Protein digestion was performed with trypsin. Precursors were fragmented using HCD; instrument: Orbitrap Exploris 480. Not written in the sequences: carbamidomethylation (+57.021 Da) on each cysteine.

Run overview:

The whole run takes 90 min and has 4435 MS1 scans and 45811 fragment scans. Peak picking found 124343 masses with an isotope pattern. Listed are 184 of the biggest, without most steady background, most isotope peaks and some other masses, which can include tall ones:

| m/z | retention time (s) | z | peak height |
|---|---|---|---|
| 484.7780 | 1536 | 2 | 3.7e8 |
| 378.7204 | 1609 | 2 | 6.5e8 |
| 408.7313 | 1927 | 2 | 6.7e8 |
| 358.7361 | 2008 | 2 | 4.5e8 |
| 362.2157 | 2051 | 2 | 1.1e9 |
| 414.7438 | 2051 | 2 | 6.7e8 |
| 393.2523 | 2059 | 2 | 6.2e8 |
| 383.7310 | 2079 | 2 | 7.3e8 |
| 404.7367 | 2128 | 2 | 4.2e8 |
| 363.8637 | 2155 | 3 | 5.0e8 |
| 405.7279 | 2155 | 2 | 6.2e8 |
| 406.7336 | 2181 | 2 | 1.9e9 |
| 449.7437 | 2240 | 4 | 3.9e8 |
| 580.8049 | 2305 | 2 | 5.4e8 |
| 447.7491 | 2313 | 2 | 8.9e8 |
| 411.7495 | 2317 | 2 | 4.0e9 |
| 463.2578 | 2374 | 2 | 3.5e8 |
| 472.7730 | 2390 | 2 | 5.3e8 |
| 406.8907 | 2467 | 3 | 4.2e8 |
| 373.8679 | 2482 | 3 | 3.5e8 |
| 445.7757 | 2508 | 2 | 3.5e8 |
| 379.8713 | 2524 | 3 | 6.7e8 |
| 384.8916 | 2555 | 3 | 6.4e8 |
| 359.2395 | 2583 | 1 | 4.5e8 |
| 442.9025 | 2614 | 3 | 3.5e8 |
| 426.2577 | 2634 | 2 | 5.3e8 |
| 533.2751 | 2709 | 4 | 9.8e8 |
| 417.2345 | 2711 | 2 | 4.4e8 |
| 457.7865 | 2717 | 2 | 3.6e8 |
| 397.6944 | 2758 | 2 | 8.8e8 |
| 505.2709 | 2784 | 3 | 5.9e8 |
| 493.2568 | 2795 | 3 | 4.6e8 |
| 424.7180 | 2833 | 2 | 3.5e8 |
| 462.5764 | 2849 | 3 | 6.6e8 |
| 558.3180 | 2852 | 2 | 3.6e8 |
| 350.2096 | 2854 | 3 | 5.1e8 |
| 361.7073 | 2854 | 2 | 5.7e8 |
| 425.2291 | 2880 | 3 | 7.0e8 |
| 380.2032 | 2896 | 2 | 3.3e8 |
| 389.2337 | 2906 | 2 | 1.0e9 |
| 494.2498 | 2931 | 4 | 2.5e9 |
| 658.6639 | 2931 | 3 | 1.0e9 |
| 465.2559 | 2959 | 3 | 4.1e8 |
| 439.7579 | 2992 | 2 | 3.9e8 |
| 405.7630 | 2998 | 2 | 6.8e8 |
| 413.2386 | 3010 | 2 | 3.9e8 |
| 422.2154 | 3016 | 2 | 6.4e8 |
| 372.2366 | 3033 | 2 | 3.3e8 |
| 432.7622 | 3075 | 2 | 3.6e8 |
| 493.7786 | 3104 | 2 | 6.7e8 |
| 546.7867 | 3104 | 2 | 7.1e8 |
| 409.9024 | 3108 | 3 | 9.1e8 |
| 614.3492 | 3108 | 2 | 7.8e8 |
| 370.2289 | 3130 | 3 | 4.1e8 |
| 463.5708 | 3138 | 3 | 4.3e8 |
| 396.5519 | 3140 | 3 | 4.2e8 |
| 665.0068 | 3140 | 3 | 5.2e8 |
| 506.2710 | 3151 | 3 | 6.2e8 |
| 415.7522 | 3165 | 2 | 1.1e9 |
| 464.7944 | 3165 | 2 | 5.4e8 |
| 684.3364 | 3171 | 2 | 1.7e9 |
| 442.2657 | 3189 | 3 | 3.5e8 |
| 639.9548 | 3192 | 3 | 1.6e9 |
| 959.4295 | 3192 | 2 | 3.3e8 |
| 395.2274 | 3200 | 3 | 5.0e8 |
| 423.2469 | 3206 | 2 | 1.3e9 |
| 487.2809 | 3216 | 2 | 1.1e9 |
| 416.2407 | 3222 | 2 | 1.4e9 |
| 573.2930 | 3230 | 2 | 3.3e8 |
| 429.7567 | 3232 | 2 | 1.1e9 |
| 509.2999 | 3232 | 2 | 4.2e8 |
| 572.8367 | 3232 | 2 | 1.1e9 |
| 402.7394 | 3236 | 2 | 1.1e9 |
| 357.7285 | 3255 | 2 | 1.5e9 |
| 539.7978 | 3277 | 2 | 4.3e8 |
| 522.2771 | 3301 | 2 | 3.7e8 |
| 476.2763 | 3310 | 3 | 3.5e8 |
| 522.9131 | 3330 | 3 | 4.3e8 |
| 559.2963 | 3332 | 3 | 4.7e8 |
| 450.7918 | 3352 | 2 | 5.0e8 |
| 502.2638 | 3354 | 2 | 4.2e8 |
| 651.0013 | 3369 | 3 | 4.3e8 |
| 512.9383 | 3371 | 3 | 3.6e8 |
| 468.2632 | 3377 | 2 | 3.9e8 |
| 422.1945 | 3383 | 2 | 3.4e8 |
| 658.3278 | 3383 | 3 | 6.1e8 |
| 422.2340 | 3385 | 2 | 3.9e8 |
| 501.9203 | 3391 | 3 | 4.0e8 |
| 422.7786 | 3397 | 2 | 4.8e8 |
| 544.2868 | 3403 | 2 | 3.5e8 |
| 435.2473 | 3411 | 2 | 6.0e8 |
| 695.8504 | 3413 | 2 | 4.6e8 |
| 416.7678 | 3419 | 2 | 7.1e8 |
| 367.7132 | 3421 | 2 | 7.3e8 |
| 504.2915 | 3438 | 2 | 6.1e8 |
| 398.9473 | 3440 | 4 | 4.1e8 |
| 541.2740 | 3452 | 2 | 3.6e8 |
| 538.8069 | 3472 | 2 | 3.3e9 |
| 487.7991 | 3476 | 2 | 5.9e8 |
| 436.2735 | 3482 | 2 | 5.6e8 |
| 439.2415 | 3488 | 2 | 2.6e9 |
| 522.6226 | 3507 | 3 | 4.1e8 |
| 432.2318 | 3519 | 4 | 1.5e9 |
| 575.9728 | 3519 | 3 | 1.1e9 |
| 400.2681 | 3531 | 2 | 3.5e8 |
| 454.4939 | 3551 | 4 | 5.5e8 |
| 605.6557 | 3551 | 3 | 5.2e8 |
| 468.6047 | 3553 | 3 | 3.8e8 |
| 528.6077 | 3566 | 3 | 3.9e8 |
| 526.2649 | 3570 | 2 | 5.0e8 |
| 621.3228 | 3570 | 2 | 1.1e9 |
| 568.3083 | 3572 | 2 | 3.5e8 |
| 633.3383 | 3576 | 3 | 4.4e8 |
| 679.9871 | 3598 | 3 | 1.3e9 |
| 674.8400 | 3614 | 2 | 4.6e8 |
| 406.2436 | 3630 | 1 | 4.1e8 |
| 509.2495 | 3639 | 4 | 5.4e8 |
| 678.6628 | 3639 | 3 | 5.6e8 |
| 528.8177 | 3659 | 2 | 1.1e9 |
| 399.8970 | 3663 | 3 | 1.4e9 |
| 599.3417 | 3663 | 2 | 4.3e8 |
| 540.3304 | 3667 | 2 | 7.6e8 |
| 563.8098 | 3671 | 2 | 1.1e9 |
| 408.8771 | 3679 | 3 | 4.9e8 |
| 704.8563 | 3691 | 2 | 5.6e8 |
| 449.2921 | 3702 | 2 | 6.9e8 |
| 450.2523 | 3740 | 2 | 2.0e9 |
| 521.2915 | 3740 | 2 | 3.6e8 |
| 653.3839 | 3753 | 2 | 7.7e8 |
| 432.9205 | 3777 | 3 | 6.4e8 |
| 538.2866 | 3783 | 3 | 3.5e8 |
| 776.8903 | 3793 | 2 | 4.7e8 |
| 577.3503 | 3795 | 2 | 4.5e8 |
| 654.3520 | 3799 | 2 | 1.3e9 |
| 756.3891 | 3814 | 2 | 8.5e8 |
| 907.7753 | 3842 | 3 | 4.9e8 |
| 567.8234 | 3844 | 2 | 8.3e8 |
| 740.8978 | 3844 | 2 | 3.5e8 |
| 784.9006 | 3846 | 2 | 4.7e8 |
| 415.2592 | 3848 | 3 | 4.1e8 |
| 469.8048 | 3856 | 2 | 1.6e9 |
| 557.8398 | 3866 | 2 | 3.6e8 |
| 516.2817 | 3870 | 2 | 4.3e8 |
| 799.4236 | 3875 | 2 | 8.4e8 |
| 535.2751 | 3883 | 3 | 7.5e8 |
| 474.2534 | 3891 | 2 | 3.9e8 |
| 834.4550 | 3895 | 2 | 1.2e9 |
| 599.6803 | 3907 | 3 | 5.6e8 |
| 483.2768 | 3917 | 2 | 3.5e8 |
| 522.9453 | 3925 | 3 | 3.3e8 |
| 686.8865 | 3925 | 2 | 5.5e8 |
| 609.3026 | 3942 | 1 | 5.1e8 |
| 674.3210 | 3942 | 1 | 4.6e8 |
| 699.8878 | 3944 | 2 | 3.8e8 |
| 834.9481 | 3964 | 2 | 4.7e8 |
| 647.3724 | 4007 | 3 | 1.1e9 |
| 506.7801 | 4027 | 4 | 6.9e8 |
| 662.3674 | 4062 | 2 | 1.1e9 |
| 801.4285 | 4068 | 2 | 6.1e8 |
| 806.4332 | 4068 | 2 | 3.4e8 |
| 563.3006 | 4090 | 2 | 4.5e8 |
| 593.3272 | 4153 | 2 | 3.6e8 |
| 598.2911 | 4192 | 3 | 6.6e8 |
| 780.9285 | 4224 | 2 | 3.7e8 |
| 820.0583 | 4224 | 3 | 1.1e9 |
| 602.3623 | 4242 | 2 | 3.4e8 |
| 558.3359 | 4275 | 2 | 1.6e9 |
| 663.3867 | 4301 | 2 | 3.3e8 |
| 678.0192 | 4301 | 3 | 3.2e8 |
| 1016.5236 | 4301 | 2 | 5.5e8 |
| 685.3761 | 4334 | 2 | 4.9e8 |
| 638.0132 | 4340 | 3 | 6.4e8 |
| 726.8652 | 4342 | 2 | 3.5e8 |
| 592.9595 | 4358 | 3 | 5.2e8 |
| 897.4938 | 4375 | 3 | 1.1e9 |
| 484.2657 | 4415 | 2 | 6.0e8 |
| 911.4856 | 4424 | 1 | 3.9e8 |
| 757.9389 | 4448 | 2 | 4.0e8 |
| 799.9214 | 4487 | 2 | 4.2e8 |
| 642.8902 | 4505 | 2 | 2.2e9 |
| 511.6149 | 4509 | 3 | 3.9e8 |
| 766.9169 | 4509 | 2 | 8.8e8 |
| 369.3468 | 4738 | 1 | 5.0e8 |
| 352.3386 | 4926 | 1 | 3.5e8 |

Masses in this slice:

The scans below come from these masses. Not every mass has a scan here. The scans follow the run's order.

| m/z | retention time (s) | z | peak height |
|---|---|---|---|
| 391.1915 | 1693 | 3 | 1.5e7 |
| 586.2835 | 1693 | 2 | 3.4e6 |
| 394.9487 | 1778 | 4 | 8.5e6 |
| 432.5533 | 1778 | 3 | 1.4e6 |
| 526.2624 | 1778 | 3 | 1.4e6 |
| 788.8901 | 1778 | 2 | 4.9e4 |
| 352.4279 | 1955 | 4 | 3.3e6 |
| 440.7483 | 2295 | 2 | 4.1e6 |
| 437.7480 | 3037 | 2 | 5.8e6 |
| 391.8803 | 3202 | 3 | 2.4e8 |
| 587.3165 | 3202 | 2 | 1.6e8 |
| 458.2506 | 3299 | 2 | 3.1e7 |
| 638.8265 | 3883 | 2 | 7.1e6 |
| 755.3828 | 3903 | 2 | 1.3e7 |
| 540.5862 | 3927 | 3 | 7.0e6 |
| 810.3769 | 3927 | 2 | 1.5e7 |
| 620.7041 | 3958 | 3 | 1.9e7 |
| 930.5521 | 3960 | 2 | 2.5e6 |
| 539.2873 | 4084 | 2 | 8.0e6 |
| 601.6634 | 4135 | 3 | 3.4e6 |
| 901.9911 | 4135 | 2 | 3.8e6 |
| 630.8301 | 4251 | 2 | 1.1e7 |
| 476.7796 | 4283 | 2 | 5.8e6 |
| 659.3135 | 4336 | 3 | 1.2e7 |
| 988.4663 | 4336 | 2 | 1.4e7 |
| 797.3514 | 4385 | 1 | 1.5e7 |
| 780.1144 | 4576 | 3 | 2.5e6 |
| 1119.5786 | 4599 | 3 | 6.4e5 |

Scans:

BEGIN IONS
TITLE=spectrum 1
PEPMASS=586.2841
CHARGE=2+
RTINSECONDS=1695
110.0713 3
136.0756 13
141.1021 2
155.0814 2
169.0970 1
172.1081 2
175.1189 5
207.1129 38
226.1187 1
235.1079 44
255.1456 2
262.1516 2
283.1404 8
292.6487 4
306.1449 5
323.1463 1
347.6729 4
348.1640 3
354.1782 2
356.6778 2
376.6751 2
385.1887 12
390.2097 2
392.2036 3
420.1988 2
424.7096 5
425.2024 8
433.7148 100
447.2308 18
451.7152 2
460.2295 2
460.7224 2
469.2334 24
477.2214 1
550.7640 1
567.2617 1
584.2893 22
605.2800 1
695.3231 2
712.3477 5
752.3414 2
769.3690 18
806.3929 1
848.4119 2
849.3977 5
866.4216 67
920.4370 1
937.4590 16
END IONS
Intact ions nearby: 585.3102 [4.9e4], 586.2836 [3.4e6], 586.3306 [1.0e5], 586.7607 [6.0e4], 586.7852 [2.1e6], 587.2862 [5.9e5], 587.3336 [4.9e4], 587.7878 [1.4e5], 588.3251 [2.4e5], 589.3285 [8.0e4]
Matches:
1. AYAPGQHGQSR (99%)
Peak assignments:
175.1189: y1
262.1516: y2
390.2097: y3
447.2308: y4
584.2893: y5
292.6487: y5²⁺
712.3477: y6
356.6778: y6²⁺
769.3690: y7
385.1887: y7²⁺
866.4216: y8
433.7148: y8²⁺
937.4590: y9
469.2334: y9²⁺
550.7640: y10²⁺
235.1079: b2
306.1449: b3
567.2617: y5-NH3
695.3231: y6-NH3
347.6729: y6-H2O²⁺
348.1640: y6-NH3²⁺
752.3414: y7-NH3
376.6751: y7-NH3²⁺
848.4119: y8-H2O
849.3977: y8-NH3
424.7096: y8-H2O²⁺
425.2024: y8-NH3²⁺
920.4370: y9-NH3
460.2295: y9-H2O²⁺
460.7224: y9-NH3²⁺
207.1129: a2
141.1021: int. AP-CO
155.0814: int. PG
169.0970: int. AP
226.1187: int. APG
283.1404: int. PGQ
323.1463: int. GQH
354.1782: int. APGQ
420.1988: int. PGQH
477.2214: int. PGQHG
605.2800: int. PGQHGQ
110.0713: imm(H)
136.0756: imm(Y)

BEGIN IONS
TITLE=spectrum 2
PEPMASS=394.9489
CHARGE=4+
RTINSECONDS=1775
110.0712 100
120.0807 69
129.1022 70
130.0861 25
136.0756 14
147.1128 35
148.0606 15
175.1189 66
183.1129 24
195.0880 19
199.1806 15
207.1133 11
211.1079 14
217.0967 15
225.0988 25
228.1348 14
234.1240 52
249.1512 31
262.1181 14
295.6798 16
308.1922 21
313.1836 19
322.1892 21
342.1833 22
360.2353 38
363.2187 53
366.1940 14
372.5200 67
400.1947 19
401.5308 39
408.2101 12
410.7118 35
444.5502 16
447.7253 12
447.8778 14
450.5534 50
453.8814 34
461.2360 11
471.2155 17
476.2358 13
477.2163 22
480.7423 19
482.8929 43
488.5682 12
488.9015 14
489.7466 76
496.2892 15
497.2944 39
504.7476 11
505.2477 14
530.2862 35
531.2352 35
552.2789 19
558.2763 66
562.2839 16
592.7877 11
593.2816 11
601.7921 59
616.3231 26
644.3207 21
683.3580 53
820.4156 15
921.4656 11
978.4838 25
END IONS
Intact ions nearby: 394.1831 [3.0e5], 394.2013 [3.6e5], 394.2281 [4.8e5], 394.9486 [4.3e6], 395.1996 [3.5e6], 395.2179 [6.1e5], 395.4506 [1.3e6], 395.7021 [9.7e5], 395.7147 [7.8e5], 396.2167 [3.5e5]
Matches:
1. LNFSHGTHGEHGKR (99%)
Peak assignments:
175.1189: y1
360.2353: y3
497.2944: y4
249.1512: y4²⁺
683.3580: y6
342.1833: y6²⁺
820.4156: y7
410.7118: y7²⁺
921.4656: y8
461.2360: y8²⁺
978.4838: y9
489.7466: y9²⁺
558.2763: y10²⁺
372.5200: y10³⁺
601.7921: y11²⁺
401.5308: y11³⁺
450.5534: y12³⁺
488.5682: y13³⁺
228.1348: b2
480.7423: y9-H2O²⁺
592.7877: y11-H2O²⁺
593.2816: y11-NH3²⁺
211.1079: b2-NH3
195.0880: int. HG
225.0988: int. SH
234.1240: int. NF-CO
262.1181: int. NF
110.0712: imm(H)
120.0807: imm(F)
488.9015: y13³⁺ iso1

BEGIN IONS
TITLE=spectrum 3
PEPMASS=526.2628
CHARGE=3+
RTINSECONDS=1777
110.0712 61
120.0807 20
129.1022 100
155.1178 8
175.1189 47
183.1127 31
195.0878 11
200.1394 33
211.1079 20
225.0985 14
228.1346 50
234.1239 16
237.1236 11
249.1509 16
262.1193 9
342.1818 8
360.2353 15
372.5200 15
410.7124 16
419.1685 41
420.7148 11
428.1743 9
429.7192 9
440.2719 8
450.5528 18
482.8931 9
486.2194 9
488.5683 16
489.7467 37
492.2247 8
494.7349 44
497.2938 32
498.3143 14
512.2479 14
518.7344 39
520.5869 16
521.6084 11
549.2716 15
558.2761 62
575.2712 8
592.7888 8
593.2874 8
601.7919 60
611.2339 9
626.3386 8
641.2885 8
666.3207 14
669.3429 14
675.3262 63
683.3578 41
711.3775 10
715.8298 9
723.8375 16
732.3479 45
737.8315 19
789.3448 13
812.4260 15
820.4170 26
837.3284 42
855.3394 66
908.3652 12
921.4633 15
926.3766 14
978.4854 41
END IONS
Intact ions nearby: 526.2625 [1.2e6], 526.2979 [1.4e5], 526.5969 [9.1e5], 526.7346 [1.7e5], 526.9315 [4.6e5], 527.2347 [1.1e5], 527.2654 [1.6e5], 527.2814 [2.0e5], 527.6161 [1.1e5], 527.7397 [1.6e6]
Same neutral mass as scan 2, at another charge and at about the same time. Shared peaks include that scan's y7²⁺, y8, y9, y9²⁺, y10²⁺, y11²⁺, y12³⁺ and y13³⁺.
Matches:
1. LNFSHGTHGEHGKR (99%)
Peak assignments:
175.1189: y1
360.2353: y3
497.2938: y4
249.1509: y4²⁺
626.3386: y5
683.3578: y6
342.1818: y6²⁺
820.4170: y7
410.7124: y7²⁺
921.4633: y8
978.4854: y9
489.7467: y9²⁺
558.2761: y10²⁺
601.7919: y11²⁺
675.3262: y12²⁺
450.5528: y12³⁺
732.3479: y13²⁺
488.5683: y13³⁺
228.1346: b2
549.2716: y10-H2O²⁺
592.7888: y11-H2O²⁺
723.8375: y13-NH3²⁺
211.1079: b2-NH3
200.1394: a2
520.5869: precursor-NH3³⁺
195.0878: int. HG
225.0985: int. SH
234.1239: int. NF-CO
262.1193: int. NF
110.0712: imm(H)
120.0807: imm(F)
593.2874: y11-H2O²⁺ iso1

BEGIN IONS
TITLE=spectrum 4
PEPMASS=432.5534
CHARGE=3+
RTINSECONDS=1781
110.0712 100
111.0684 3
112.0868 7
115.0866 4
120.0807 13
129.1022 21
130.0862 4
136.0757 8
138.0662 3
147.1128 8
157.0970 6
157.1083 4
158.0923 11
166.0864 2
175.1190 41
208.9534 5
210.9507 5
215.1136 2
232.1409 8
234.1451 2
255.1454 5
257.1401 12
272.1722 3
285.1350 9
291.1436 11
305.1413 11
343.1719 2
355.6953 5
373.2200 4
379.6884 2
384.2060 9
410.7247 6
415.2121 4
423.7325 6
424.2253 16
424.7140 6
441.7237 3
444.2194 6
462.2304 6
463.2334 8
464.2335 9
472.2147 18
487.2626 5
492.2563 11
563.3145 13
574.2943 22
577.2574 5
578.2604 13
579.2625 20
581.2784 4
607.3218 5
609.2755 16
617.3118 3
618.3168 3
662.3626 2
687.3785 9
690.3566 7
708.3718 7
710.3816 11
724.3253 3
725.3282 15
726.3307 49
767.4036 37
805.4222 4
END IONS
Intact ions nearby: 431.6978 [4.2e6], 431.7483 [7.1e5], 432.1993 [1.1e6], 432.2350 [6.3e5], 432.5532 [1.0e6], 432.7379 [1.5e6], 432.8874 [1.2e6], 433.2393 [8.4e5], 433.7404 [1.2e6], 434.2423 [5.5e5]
Matches:
1. RGEEHLSNTPR (99%)
Peak assignments:
175.1190: y1
272.1722: y2
373.2200: y3
487.2626: y4
574.2943: y5
687.3785: y6
343.1719: b3
472.2147: b4
609.2755: b5
305.1413: b5²⁺
157.1083: y1-H2O
158.0923: y1-NH3
255.1454: y2-NH3
444.2194: a4
581.2784: a5
110.0712: imm(H)
112.0868: imm(R-NH3)

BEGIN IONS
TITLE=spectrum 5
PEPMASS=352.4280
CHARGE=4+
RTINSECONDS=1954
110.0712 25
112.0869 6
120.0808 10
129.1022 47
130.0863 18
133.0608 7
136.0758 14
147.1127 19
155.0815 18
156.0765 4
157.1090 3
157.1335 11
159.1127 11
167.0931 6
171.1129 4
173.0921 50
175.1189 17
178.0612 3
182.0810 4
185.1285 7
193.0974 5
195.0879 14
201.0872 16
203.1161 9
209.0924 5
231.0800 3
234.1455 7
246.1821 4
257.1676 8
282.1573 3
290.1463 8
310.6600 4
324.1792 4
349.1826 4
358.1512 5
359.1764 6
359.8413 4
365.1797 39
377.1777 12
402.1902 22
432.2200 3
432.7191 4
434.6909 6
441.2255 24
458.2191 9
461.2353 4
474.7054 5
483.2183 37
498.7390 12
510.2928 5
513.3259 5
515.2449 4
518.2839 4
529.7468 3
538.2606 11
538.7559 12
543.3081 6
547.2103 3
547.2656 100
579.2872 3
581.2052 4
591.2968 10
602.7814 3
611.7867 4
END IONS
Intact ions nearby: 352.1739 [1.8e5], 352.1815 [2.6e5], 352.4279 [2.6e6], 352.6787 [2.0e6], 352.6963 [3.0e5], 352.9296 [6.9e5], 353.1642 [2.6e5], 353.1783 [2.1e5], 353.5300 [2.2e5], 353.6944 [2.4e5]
Matches: no reliable match

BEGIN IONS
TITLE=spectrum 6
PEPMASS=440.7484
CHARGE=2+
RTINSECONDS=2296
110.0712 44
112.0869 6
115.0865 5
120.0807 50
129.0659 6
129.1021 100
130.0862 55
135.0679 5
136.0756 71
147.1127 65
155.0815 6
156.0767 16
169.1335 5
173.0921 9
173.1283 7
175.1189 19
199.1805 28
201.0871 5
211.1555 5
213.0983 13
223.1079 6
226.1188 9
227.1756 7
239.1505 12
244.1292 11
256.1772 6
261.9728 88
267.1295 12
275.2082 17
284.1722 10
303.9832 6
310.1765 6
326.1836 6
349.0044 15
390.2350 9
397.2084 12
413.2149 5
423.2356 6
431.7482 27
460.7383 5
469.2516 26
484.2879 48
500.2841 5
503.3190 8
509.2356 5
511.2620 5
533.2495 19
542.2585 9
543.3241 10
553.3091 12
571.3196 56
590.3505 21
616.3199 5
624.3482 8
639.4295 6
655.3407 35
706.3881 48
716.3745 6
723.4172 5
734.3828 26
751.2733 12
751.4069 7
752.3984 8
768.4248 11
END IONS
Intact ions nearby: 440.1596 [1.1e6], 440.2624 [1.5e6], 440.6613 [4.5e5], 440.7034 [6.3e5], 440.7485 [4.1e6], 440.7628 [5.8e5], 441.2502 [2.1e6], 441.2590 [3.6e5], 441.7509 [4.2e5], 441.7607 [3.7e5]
Matches:
1. VRLDSYK (85%)
2. something else (15%)
Peak assignments:
147.1127: y1
310.1765: y2
397.2084: y3
256.1772: b2
484.2879: b4
571.3196: b5
734.3828: b6
129.1021: y1-H2O
130.0862: y1-NH3
239.1505: b2-NH3
553.3091: b5-H2O
716.3745: b6-H2O
543.3241: a5
706.3881: a6
112.0869: imm(R-NH3)
136.0756: imm(Y)

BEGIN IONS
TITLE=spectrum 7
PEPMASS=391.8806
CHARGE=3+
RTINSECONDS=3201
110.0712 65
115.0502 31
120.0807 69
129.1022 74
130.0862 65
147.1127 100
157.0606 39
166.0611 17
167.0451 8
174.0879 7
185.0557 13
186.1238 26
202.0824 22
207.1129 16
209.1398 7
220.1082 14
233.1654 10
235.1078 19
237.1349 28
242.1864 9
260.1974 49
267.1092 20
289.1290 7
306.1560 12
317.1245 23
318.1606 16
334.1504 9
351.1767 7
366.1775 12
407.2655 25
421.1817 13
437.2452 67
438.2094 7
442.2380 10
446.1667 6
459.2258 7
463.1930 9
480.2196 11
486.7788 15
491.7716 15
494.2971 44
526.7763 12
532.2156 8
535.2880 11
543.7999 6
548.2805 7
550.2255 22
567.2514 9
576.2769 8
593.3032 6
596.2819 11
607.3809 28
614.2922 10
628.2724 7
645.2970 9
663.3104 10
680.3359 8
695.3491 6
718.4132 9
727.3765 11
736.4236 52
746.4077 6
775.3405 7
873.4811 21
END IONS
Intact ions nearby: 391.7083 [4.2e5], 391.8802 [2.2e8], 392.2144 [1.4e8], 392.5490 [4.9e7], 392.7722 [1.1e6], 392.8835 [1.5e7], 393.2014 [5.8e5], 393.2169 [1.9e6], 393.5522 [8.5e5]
Matches:
1. SNVHELSFLK (99%)
Peak assignments:
147.1127: y1
260.1974: y2
407.2655: y3
494.2971: y4
607.3809: y5
736.4236: y6
873.4811: y7
437.2452: y7²⁺
486.7788: y8²⁺
543.7999: y9²⁺
202.0824: b2
438.2094: b4
567.2514: b5
680.3359: b6
129.1022: y1-H2O
130.0862: y1-NH3
242.1864: y2-H2O
718.4132: y6-H2O
535.2880: y9-NH3²⁺
185.0557: b2-NH3
421.1817: b4-NH3
550.2255: b5-NH3
663.3104: b6-NH3
174.0879: a2
207.1129: int. SF-CO
209.1398: int. VH-CO
235.1078: int. SF
237.1349: int. VH
267.1092: int. HE
351.1767: int. NVH
366.1775: int. VHE
480.2196: int. NVHE
110.0712: imm(H)
120.0807: imm(F)

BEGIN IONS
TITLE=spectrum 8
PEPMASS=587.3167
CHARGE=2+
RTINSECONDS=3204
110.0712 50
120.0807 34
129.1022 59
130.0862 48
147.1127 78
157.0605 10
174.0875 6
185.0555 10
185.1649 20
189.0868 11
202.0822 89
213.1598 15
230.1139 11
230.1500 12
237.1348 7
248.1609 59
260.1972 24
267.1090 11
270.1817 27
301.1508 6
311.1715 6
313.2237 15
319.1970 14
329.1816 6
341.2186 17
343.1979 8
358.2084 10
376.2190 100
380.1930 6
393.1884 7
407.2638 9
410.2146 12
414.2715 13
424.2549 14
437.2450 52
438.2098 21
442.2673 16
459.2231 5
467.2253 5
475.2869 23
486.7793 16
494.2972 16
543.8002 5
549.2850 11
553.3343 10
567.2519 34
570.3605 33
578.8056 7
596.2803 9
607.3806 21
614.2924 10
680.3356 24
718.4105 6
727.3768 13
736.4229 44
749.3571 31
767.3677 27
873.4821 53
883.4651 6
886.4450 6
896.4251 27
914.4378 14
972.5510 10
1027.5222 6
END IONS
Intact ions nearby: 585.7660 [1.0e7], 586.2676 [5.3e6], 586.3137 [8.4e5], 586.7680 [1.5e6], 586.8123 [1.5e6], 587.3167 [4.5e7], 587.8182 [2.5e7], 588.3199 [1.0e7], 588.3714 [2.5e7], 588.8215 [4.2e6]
Same neutral mass as scan 7, at another charge and at about the same time. Recurring here: scan 7's y3, y4, y5, y6, y7, y7²⁺, y8²⁺ and y9²⁺.
Matches:
1. SNVHELSFLK (99%)
Peak assignments:
147.1127: y1
260.1972: y2
407.2638: y3
494.2972: y4
607.3806: y5
736.4229: y6
873.4821: y7
437.2450: y7²⁺
972.5510: y8
486.7793: y8²⁺
543.8002: y9²⁺
202.0822: b2
301.1508: b3
438.2098: b4
567.2519: b5
680.3356: b6
767.3677: b7
914.4378: b8
1027.5222: b9
129.1022: y1-H2O
130.0862: y1-NH3
718.4105: y6-H2O
185.0555: b2-NH3
749.3571: b7-H2O
896.4251: b8-H2O
174.0875: a2
410.2146: a4
886.4450: a8
578.8056: precursor-NH3²⁺
237.1348: int. VH
267.1090: int. HE
380.1930: int. HEL
467.2253: int. HELS
110.0712: imm(H)
120.0807: imm(F)

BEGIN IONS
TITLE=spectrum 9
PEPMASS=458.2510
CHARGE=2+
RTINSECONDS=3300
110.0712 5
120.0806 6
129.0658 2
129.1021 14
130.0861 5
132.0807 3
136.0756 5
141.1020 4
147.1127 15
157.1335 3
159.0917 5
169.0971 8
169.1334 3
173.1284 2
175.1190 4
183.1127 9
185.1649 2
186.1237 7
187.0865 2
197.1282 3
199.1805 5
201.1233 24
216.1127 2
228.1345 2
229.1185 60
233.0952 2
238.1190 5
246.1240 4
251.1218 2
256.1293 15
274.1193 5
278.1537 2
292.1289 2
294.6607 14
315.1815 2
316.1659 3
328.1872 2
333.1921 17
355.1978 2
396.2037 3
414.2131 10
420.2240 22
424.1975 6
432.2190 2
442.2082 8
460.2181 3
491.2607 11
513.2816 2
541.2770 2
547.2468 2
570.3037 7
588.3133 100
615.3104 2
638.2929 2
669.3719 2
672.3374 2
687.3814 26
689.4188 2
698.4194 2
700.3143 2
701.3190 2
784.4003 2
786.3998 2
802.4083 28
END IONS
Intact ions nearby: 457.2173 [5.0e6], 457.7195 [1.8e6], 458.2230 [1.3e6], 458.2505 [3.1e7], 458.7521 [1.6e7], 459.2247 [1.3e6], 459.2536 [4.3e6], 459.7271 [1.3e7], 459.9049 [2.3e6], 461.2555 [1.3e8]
Matches:
1. IDVPASWK (99%)
Peak assignments:
147.1127: y1
333.1921: y2
420.2240: y3
491.2607: y4
588.3133: y5
294.6607: y5²⁺
687.3814: y6
802.4083: y7
229.1185: b2
328.1872: b3
129.1021: y1-H2O
130.0861: y1-NH3
315.1815: y2-H2O
316.1659: y2-NH3
570.3037: y5-H2O
669.3719: y6-H2O
784.4003: y7-H2O
201.1233: a2
141.1020: int. PA-CO
169.0971: int. PA
169.1334: int. VP-CO
197.1282: int. VP
238.1190: int. PAS-H2O
246.1240: int. SW-CO
256.1293: int. PAS
274.1193: int. SW
355.1978: int. VPAS
442.2082: int. PASW
159.0917: imm(W)

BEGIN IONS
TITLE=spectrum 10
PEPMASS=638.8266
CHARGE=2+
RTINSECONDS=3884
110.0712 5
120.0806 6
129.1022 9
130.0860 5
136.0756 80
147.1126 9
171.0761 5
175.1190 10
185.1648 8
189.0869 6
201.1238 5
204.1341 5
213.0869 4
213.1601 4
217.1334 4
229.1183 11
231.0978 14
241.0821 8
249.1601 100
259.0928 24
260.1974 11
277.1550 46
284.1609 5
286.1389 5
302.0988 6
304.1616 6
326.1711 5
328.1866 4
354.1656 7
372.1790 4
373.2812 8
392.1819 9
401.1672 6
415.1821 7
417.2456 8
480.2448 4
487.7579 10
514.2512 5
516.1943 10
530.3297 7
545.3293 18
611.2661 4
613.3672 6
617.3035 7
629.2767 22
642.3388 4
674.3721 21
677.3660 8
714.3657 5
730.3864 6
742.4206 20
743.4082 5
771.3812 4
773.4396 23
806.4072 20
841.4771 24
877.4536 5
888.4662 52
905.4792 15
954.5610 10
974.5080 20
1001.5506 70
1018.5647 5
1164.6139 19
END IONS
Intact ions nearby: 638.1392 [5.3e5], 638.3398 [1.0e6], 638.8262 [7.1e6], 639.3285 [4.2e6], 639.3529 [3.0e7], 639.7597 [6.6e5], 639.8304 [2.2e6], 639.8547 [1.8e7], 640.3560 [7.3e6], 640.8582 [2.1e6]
Matches:
1. EEIVEM[+15.9949]LLER (99%)
Peak assignments:
175.1190: y1
304.1616: y2
417.2456: y3
530.3297: y4
677.3660: y5
806.4072: y6
905.4792: y7
1018.5647: y8
259.0928: b2
372.1790: b3
613.3672: y5-CH4SO
841.4771: y7-CH4SO
954.5610: y8-CH4SO
241.0821: b2-H2O
354.1656: b3-H2O
231.0978: a2
Likely co-fragmented peptide: IYLDVEGDIIK (2+), giving y1 147.1126, y2 260.1974, b2 277.1550, y3 373.2812, y5 545.3293, y6 674.3721, y7 773.4396, y8 888.4662, y9 1001.5506, y10 1164.6139

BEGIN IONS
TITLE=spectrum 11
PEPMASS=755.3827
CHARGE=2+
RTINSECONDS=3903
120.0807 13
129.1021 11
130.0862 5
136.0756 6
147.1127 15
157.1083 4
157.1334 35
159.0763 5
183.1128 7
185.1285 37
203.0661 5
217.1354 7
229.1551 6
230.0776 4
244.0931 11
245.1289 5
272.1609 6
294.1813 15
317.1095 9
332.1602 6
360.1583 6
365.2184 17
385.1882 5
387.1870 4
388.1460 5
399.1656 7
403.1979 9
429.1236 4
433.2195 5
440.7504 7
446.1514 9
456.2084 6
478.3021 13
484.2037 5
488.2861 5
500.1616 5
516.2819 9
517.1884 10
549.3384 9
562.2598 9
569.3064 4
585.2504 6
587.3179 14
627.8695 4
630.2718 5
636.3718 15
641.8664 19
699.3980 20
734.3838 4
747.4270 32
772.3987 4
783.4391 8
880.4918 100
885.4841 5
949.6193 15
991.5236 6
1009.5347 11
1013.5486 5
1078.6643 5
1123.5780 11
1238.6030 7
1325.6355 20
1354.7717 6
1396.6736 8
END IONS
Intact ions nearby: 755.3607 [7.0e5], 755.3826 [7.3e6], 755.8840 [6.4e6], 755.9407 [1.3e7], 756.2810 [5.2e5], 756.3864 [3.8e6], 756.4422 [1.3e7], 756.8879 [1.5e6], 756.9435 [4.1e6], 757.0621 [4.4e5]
Matches:
1. IASDNEPFSALAFK (99%)
Peak assignments:
147.1127: y1
294.1813: y2
365.2184: y3
478.3021: y4
549.3384: y5
636.3718: y6
783.4391: y7
880.4918: y8
440.7504: y8²⁺
1009.5347: y9
1123.5780: y10
1238.6030: y11
1325.6355: y12
1396.6736: y13
185.1285: b2
272.1609: b3
387.1870: b4
630.2718: b6
129.1021: y1-H2O
130.0862: y1-NH3
991.5236: y9-H2O
484.2037: b5-NH3
157.1334: a2
159.0763: int. AS
203.0661: int. SD
217.1354: int. PF-CO
230.0776: int. DN
244.0931: int. NE
245.1289: int. PF
317.1095: int. SDN
332.1602: int. PFS
388.1460: int. ASDN
403.1979: int. PFSA
446.1514: int. SDNE
516.2819: int. PFSAL
587.3179: int. PFSALA
120.0807: imm(F)

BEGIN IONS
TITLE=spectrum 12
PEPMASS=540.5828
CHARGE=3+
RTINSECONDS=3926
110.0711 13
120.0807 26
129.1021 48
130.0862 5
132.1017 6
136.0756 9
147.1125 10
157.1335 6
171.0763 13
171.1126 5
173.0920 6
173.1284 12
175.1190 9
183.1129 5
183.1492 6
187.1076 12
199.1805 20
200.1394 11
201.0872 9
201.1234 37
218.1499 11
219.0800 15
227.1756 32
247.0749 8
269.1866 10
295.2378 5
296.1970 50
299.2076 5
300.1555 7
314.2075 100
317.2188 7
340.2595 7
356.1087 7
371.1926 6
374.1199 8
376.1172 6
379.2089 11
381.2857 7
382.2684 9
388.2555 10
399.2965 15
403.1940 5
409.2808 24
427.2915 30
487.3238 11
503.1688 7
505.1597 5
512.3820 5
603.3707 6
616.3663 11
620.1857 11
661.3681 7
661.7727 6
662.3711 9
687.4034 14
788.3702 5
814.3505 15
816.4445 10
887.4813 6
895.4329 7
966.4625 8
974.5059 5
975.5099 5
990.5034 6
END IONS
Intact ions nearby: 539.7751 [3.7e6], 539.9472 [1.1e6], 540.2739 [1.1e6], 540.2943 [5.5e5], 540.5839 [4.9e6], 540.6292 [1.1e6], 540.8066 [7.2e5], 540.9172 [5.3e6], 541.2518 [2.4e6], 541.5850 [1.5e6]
Matches:
1. DMEEDIAEAEVAVAK (90%)
Peak assignments:
147.1125: y1
218.1499: y2
317.2188: y3
388.2555: y4
487.3238: y5
616.3663: y6
687.4034: y7
816.4445: y8
887.4813: y9
247.0749: b2
376.1172: b3
505.1597: b4
620.1857: b5
129.1021: y1-H2O
130.0862: y1-NH3
200.1394: y2-H2O
201.1234: y2-NH3
299.2076: y3-H2O
219.0800: a2
300.1555: int. DIA
356.1087: int. EED-H2O
371.1926: int. AEVA
374.1199: int. EED

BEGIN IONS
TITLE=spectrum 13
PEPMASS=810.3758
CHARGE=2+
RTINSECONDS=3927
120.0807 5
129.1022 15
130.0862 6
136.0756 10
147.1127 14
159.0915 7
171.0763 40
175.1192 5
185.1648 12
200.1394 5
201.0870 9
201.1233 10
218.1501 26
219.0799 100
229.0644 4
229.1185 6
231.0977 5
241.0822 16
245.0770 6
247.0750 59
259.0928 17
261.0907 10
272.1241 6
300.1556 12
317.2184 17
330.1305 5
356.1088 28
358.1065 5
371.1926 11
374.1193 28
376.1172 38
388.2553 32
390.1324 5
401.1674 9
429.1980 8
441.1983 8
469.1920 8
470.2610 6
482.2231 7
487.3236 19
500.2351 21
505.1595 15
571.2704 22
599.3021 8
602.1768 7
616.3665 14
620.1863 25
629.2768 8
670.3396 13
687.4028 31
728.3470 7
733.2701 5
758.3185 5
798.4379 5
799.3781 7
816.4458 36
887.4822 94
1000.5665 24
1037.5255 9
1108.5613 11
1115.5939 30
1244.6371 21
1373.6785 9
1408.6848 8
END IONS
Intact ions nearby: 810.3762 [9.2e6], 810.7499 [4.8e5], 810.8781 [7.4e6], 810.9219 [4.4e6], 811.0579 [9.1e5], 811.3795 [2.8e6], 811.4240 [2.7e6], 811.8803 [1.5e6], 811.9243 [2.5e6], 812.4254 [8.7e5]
Same neutral mass as scan 12, in a different charge state and at about the same time. Recurring here: that scan's y2, y3, y4, y5, y6, y7, y8 and y9.
Matches:
1. DMEEDIAEAEVAVAK (99%)
Peak assignments:
147.1127: y1
218.1501: y2
317.2184: y3
388.2553: y4
487.3236: y5
616.3665: y6
687.4028: y7
816.4458: y8
887.4822: y9
1000.5665: y10
1115.5939: y11
1244.6371: y12
1373.6785: y13
247.0750: b2
376.1172: b3
505.1595: b4
620.1863: b5
733.2701: b6
129.1022: y1-H2O
130.0862: y1-NH3
200.1394: y2-H2O
201.1233: y2-NH3
798.4379: y8-H2O
229.0644: b2-H2O
358.1065: b3-H2O
602.1768: b5-H2O
219.0799: a2
201.0870: int. AE
229.1185: int. DI
231.0977: int. EE-CO
241.0822: int. EE-H2O
245.0770: int. ED
259.0928: int. EE
261.0907: int. ME
272.1241: int. AEA
300.1556: int. DIA
330.1305: int. EAE
356.1088: int. EED-H2O
371.1926: int. AEVA
374.1193: int. EED
390.1324: int. MEE
401.1674: int. AEAE
429.1980: int. EDIA

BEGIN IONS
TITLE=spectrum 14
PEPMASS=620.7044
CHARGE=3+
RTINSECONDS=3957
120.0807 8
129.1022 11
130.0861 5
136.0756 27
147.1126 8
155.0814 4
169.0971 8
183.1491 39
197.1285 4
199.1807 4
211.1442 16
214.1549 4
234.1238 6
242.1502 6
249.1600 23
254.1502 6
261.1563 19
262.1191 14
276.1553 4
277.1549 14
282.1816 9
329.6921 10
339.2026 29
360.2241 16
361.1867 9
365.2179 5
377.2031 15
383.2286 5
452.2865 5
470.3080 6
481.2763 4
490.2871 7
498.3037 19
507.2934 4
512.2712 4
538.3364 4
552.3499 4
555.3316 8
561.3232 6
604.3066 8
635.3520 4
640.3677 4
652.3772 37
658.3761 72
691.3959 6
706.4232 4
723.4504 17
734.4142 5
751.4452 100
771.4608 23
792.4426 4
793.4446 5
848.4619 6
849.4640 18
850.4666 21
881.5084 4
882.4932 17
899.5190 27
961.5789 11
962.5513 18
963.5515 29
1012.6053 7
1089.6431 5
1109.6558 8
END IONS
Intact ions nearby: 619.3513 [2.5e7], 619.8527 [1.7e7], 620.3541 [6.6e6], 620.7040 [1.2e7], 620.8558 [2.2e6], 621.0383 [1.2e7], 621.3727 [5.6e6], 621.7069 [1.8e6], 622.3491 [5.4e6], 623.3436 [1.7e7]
Matches:
1. KGVNVPGVPIQLPAITEK (99%)
Peak assignments:
147.1126: y1
276.1553: y2
377.2031: y3
490.2871: y4
561.3232: y5
658.3761: y6
329.6921: y6²⁺
771.4608: y7
899.5190: y8
1012.6053: y9
1109.6558: y10
555.3316: y10²⁺
498.3037: b5
652.3772: b7
751.4452: b8
961.5789: b10
1089.6431: b11
129.1022: y1-H2O
130.0861: y1-NH3
640.3677: y6-H2O
881.5084: y8-H2O
882.4932: y8-NH3
169.0971: b2-NH3
481.2763: b5-NH3
635.3520: b7-NH3
734.4142: b8-NH3
470.3080: a5
723.4504: a8
155.0814: int. PG
183.1491: int. PI-CO
197.1285: int. VP
211.1442: int. PI
214.1549: int. IQ-CO
242.1502: int. IQ
254.1502: int. VPG
282.1816: int. LPA
339.2026: int. PIQ
383.2286: int. PAIT
452.2865: int. PIQL
512.2712: int. PAITE

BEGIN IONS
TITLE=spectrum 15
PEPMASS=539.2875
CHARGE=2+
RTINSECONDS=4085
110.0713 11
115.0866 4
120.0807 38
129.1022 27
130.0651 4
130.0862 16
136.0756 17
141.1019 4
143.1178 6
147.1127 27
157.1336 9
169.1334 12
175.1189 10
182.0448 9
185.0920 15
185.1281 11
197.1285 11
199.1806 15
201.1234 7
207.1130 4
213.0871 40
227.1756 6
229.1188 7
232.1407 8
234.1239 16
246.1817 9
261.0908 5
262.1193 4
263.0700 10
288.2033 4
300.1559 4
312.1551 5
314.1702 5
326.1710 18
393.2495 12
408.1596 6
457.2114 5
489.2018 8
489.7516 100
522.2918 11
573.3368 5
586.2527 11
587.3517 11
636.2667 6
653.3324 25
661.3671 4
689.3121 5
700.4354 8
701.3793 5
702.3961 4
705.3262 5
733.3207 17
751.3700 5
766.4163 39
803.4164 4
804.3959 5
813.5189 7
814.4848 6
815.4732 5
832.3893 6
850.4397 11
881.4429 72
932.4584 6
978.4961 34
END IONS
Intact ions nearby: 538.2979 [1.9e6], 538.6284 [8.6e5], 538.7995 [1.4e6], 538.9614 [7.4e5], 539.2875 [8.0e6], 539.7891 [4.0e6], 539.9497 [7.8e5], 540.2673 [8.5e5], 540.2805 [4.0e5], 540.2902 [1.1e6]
Matches:
1. VPDLMEFVK (99%)
Peak assignments:
147.1127: y1
246.1817: y2
393.2495: y3
522.2918: y4
653.3324: y5
766.4163: y6
881.4429: y7
978.4961: y8
489.7516: y8²⁺
197.1285: b2
312.1551: b3
832.3893: b7
129.1022: y1-H2O
130.0862: y1-NH3
169.1334: a2
804.3959: a7
185.0920: int. PD-CO
201.1234: int. DL-CO
213.0871: int. PD
229.1188: int. DL
261.0908: int. ME
326.1710: int. PDL
408.1596: int. MEF
457.2114: int. PDLM
489.2018: int. DLME
586.2527: int. PDLME
733.3207: int. PDLMEF
120.0807: imm(F)

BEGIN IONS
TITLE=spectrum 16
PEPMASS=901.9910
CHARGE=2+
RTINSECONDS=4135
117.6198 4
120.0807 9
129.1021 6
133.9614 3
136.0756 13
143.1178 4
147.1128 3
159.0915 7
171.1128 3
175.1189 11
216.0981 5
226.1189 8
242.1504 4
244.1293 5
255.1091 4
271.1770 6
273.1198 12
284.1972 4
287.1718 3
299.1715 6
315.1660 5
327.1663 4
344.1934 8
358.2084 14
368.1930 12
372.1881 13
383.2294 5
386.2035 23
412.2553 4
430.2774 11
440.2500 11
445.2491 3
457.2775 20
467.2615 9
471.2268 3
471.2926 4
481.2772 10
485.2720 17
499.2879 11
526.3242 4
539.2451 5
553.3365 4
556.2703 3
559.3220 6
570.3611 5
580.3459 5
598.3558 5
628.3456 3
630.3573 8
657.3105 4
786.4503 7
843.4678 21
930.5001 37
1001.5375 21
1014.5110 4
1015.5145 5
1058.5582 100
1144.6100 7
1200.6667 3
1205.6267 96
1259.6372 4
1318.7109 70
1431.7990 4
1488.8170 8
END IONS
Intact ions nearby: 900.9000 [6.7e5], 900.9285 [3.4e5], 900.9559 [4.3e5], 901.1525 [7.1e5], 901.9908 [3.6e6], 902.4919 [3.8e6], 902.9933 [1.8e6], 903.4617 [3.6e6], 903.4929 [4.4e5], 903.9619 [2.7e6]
Matches:
1. VSGAGILFGASGGVAEAALR (99%)
Peak assignments:
175.1189: y1
430.2774: y4
559.3220: y5
630.3573: y6
786.4503: y8
843.4678: y9
930.5001: y10
1001.5375: y11
1058.5582: y12
1205.6267: y13
1318.7109: y14
1431.7990: y15
1488.8170: y16
244.1293: b3
315.1660: b4
372.1881: b5
485.2720: b6
598.3558: b7
271.1770: y2-NH3
226.1189: b3-H2O
467.2615: b6-H2O
580.3459: b7-H2O
287.1718: a4
344.1934: a5
457.2775: a6
570.3611: a7
143.1178: int. GI-CO
171.1128: int. GI
216.0981: int. SGA
242.1504: int. AGI
273.1198: int. SGAG
284.1972: int. GIL
299.1715: int. GAGI
120.0807: imm(F)

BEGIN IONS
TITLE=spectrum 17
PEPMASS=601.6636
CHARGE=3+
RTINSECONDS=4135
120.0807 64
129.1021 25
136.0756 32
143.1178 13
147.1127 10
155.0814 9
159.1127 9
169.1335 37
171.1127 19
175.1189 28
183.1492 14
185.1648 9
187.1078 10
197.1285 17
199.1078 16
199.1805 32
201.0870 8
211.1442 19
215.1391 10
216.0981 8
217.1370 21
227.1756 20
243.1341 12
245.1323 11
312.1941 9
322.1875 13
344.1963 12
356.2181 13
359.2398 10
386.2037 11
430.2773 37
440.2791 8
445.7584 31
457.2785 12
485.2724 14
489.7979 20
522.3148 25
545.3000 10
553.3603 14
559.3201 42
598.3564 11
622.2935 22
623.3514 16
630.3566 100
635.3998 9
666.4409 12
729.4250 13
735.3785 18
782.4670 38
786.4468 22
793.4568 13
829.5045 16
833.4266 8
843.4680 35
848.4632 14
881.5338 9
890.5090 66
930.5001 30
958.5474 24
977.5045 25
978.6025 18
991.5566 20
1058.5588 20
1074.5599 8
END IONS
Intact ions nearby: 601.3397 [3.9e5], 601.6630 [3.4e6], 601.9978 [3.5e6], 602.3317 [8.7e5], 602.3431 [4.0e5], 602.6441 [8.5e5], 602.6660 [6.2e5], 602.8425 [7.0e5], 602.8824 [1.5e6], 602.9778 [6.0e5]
The same neutral mass as scan 16, at another charge and at about the same time. The peaks in common include scan 16's y1, y4, y5, y6, y8, y9, y10 and y12.
Matches:
1. VSGAGILFGASGGVAEAALR (99%)
Peak assignments:
175.1189: y1
359.2398: y3
430.2773: y4
559.3201: y5
630.3566: y6
729.4250: y7
786.4468: y8
843.4680: y9
930.5001: y10
1058.5588: y12
187.1078: b2
485.2724: b6
598.3564: b7
1074.5599: b13
159.1127: a2
457.2785: a6
216.0981: int. SGA
120.0807: imm(F)
Likely co-fragmented peptide: LLELIANDFR (2+), giving b2 227.1756, y2 322.1875, b3 356.2181, y5 622.2935, y6 735.3785, y7 848.4632, y8 977.5045

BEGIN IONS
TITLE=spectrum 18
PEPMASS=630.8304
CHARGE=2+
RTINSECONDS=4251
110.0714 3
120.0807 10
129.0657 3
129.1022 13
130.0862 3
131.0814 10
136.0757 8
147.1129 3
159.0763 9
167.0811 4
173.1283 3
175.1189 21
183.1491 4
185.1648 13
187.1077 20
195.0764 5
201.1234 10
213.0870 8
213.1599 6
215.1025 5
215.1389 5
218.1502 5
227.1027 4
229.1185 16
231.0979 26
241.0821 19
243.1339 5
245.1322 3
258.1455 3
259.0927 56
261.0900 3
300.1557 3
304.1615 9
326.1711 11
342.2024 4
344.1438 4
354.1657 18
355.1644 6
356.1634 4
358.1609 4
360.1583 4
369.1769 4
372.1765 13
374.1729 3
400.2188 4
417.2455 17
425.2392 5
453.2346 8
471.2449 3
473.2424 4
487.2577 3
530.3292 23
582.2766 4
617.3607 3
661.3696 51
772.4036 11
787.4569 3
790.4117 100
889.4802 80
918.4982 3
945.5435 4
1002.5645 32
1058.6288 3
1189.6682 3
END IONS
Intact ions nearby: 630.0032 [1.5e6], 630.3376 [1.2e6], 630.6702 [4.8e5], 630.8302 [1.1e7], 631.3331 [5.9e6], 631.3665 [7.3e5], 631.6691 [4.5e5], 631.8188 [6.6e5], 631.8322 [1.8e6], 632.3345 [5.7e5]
Relative to scan 10, this peptide measures about 15.99 Da lighter. The peaks in common include that scan's b2, b3, y1, y2, y3 and y4. Moved by the same mass: scan 10's y5 to 661.3696, y6 to 790.4117, y7 to 889.4802, y8 to 1002.5645.
Matches:
1. EEIVEMLLER (99%)
Peak assignments:
175.1189: y1
304.1615: y2
417.2455: y3
530.3292: y4
661.3696: y5
790.4117: y6
889.4802: y7
1002.5645: y8
259.0927: b2
372.1765: b3
471.2449: b4
400.2188: y3-NH3
772.4036: y6-H2O
241.0821: b2-H2O
354.1657: b3-H2O
453.2346: b4-H2O
582.2766: b5-H2O
231.0979: a2
185.1648: int. IV-CO
201.1234: int. VE-CO
213.1599: int. IV
215.1389: int. EI-CO
229.1185: int. VE
243.1339: int. EI
245.1322: int. ML
261.0900: int. EM
342.2024: int. EIV
356.1634: int. EML-H2O
360.1583: int. VEM
374.1729: int. EML
473.2424: int. IVEM
487.2577: int. EMLL

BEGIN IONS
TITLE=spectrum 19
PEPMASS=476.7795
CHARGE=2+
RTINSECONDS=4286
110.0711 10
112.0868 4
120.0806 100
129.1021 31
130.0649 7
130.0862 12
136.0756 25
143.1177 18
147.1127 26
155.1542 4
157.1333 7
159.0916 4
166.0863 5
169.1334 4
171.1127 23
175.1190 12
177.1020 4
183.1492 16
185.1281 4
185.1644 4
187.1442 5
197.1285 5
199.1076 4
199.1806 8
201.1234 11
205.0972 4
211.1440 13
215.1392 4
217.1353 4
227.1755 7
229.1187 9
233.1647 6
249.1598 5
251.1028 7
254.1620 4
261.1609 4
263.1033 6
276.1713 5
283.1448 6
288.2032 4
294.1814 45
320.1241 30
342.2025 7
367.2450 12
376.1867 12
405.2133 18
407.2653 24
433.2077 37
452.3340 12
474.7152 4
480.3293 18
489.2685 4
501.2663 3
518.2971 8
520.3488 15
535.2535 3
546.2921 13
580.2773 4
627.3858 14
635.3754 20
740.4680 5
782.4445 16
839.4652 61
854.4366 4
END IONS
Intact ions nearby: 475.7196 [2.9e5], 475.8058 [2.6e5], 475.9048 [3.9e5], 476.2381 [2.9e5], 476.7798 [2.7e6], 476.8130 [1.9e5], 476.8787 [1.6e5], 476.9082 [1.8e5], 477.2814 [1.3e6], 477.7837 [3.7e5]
Matches:
1. LGFDIIFK (99%)
Peak assignments:
147.1127: y1
294.1814: y2
407.2653: y3
520.3488: y4
635.3754: y5
782.4445: y6
839.4652: y7
171.1127: b2
433.2077: b4
546.2921: b5
129.1021: y1-H2O
130.0862: y1-NH3
276.1713: y2-H2O
143.1177: a2
405.2133: a4
518.2971: a5
177.1020: int. GF-CO
199.1806: int. II-CO
201.1234: int. DI-CO
205.0972: int. GF
227.1755: int. II
229.1187: int. DI
233.1647: int. IF-CO
261.1609: int. IF
263.1033: int. FD
320.1241: int. GFD
342.2025: int. DII
376.1867: int. FDI
489.2685: int. FDII
120.0806: imm(F)

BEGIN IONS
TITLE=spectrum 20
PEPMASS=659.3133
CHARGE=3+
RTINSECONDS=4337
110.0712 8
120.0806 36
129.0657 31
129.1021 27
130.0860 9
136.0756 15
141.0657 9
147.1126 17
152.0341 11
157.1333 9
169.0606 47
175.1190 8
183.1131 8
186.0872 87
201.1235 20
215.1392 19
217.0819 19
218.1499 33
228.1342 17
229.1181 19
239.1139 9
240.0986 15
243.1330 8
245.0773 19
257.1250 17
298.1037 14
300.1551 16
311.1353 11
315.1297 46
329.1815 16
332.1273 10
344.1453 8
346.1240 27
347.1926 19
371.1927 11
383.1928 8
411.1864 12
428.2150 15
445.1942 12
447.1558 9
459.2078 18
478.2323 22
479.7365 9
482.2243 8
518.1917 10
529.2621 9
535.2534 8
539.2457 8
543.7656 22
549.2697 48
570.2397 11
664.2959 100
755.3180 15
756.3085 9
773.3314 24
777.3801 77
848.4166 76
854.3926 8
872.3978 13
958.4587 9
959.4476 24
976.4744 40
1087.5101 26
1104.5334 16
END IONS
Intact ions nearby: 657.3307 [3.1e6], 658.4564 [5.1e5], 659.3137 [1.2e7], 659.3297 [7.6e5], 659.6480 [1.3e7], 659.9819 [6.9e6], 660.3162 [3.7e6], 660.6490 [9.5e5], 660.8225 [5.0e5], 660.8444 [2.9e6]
Matches:
1. GQELTDEVQQAIDAMEAK (99%)
Peak assignments:
147.1126: y1
218.1499: y2
347.1926: y3
478.2323: y4
549.2697: y5
664.2959: y6
777.3801: y7
848.4166: y8
976.4744: y9
1104.5334: y10
186.0872: b2
315.1297: b3
428.2150: b4
529.2621: b5
773.3314: b7
872.3978: b8
129.1021: y1-H2O
130.0860: y1-NH3
201.1235: y2-NH3
329.1815: y3-H2O
958.4587: y9-H2O
959.4476: y9-NH3
479.7365: y9-H2O²⁺
1087.5101: y10-NH3
543.7656: y10-H2O²⁺
169.0606: b2-NH3
298.1037: b3-NH3
411.1864: b4-NH3
755.3180: b7-H2O
756.3085: b7-NH3
854.3926: b8-H2O
215.1392: int. LT
217.0819: int. TD
228.1342: int. VQ
229.1181: int. EV
243.1330: int. EL
245.0773: int. DE
257.1250: int. QQ
300.1551: int. AID
332.1273: int. AME
344.1453: int. DEV
346.1240: int. TDE
371.1927: int. QEL
445.1942: int. TDEV
447.1558: int. DAME
459.2078: int. ELTD

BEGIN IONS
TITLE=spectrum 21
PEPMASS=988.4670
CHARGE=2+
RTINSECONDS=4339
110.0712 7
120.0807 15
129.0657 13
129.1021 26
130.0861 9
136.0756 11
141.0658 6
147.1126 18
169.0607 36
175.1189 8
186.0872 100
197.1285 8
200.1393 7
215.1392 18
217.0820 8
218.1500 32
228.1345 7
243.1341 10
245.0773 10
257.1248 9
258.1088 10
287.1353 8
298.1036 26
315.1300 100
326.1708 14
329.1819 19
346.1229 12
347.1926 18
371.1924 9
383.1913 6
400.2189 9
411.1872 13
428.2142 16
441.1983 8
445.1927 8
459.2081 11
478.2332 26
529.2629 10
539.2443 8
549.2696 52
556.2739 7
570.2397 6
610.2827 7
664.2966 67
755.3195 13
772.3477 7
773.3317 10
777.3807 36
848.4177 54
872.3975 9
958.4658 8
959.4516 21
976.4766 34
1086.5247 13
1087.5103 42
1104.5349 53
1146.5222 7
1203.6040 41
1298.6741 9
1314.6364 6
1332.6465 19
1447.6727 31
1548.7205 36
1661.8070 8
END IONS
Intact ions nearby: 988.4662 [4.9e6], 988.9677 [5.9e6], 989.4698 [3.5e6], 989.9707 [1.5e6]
The same neutral mass as scan 20, in a different charge state and at about the same time. The peaks in common include that scan's y3, y4, y5, y6, y7, y8, y9 and y10.
Matches:
1. GQELTDEVQQAIDAMEAK (99%)
Peak assignments:
147.1126: y1
218.1500: y2
347.1926: y3
478.2332: y4
549.2696: y5
664.2966: y6
777.3807: y7
848.4177: y8
976.4766: y9
1104.5349: y10
1203.6040: y11
1332.6465: y12
1447.6727: y13
1548.7205: y14
1661.8070: y15
186.0872: b2
315.1300: b3
428.2142: b4
529.2629: b5
773.3317: b7
872.3975: b8
129.1021: y1-H2O
130.0861: y1-NH3
200.1393: y2-H2O
329.1819: y3-H2O
958.4658: y9-H2O
959.4516: y9-NH3
1086.5247: y10-H2O
1087.5103: y10-NH3
1314.6364: y12-H2O
169.0607: b2-NH3
298.1036: b3-NH3
411.1872: b4-NH3
755.3195: b7-H2O
287.1353: a3
400.2189: a4
197.1285: int. LT-H2O
215.1392: int. LT
217.0820: int. TD
228.1345: int. VQ
243.1341: int. EL
245.0773: int. DE
257.1248: int. QQ
258.1088: int. QE
346.1229: int. TDE
371.1924: int. QEL
445.1927: int. TDEV
459.2081: int. ELTD

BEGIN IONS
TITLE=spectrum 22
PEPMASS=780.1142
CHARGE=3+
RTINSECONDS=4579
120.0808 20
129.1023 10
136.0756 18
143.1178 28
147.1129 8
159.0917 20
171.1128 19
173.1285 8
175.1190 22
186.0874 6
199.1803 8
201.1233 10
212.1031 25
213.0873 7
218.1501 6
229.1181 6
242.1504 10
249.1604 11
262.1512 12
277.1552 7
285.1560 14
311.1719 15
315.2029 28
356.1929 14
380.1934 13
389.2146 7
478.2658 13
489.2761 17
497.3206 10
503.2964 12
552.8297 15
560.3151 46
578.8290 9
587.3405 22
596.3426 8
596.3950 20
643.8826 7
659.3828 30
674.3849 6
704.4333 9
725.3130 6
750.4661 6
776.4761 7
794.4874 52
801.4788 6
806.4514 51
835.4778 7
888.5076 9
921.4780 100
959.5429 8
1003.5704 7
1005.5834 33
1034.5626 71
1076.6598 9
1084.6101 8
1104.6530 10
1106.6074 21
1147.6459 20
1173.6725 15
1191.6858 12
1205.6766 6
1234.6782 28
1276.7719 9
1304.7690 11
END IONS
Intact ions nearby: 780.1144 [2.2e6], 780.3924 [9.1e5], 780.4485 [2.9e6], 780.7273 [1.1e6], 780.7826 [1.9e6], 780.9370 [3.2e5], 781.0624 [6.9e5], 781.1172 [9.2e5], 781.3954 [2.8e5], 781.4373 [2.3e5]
Matches:
1. GLAVRVPTPNVSLIDFVANLSR (99%)
Peak assignments:
175.1190: y1
262.1512: y2
489.2761: y4
560.3151: y5
659.3828: y6
806.4514: y7
921.4780: y8
1034.5626: y9
1147.6459: y10
1234.6782: y11
1084.6101: y20²⁺
171.1128: b2
242.1504: b3
497.3206: b5
249.1604: b5²⁺
794.4874: b8
1005.5834: b10
503.2964: b10²⁺
1104.6530: b11
552.8297: b11²⁺
1191.6858: b12
596.3426: b12²⁺
1304.7690: b13
776.4761: b8-H2O
1173.6725: b12-H2O
587.3405: b12-H2O²⁺
643.8826: b13-H2O²⁺
143.1178: a2
1076.6598: a11
1276.7719: a13
173.1285: int. SL-CO
186.0874: int. AN
201.1233: int. SL
212.1031: int. PN
229.1181: int. ID
285.1560: int. VAN
311.1719: int. PNV
120.0808: imm(F)

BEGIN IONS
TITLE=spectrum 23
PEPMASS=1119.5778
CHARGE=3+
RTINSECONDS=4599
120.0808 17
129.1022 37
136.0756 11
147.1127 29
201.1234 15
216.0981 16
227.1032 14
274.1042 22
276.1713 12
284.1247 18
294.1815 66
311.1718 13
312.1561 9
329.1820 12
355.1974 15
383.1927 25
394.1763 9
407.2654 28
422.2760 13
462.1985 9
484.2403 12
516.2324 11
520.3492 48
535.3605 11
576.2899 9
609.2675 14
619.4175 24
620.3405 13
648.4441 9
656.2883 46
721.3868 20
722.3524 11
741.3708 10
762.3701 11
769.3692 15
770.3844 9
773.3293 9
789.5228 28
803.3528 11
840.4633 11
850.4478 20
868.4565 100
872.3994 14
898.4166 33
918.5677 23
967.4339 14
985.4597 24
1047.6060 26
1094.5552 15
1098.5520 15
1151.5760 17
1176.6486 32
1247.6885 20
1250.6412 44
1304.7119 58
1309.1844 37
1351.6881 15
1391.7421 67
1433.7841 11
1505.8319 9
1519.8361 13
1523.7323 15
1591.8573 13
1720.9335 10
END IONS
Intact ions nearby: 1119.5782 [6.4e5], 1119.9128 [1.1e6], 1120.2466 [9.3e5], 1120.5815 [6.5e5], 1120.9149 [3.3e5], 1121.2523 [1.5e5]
Matches:
1. KLSQYTFPEGVTGDLESLSGAEEEGLVLIFK (99%)
Peak assignments:
147.1127: y1
294.1815: y2
407.2654: y3
520.3492: y4
619.4175: y5
789.5228: y7
918.5677: y8
1047.6060: y9
1176.6486: y10
1247.6885: y11
1304.7119: y12
1391.7421: y13
1591.8573: y15
620.3405: b5
721.3868: b6
868.4565: b7
1094.5552: b9
1151.5760: b10
576.2899: b10²⁺
1250.6412: b11
1351.6881: b12
1523.7323: b14
762.3701: b14²⁺
129.1022: y1-H2O
276.1713: y2-H2O
850.4478: b7-H2O
840.4633: a7
201.1234: int. LS
216.0981: int. SQ
227.1032: int. PE
274.1042: int. TGD
284.1247: int. PEG
311.1718: int. LSQ-H2O
329.1820: int. LSQ
383.1927: int. PEGV
484.2403: int. PEGVT
120.0808: imm(F)
136.0756: imm(Y)

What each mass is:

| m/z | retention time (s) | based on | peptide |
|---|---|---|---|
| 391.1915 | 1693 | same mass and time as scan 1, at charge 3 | AYAPGQHGQSR |
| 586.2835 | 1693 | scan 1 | AYAPGQHGQSR |
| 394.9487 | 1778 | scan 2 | LNFSHGTHGEHGKR |
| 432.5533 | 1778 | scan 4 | RGEEHLSNTPR |
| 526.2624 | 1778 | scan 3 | LNFSHGTHGEHGKR |
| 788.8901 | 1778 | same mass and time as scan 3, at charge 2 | LNFSHGTHGEHGKR |
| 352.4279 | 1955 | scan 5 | no label |
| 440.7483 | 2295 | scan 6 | VRLDSYK |
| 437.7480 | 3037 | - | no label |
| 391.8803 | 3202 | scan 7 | SNVHELSFLK |
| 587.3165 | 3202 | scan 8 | SNVHELSFLK |
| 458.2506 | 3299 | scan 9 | IDVPASWK |
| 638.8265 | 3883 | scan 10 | EEIVEM[+15.9949]LLER |
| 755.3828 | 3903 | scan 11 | IASDNEPFSALAFK |
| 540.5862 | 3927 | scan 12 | DMEEDIAEAEVAVAK |
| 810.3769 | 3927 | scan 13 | DMEEDIAEAEVAVAK |
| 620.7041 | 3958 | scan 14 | KGVNVPGVPIQLPAITEK |
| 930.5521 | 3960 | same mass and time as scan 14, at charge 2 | KGVNVPGVPIQLPAITEK |
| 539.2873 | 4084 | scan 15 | VPDLMEFVK |
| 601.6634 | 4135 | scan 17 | VSGAGILFGASGGVAEAALR |
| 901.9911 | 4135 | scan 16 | VSGAGILFGASGGVAEAALR |
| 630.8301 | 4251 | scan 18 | EEIVEMLLER |
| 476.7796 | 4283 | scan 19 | LGFDIIFK |
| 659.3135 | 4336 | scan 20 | GQELTDEVQQAIDAMEAK |
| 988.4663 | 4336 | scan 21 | GQELTDEVQQAIDAMEAK |
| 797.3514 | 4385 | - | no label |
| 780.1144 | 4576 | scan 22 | GLAVRVPTPNVSLIDFVANLSR |
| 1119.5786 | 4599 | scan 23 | KLSQYTFPEGVTGDLESLSGAEEEGLVLIFK |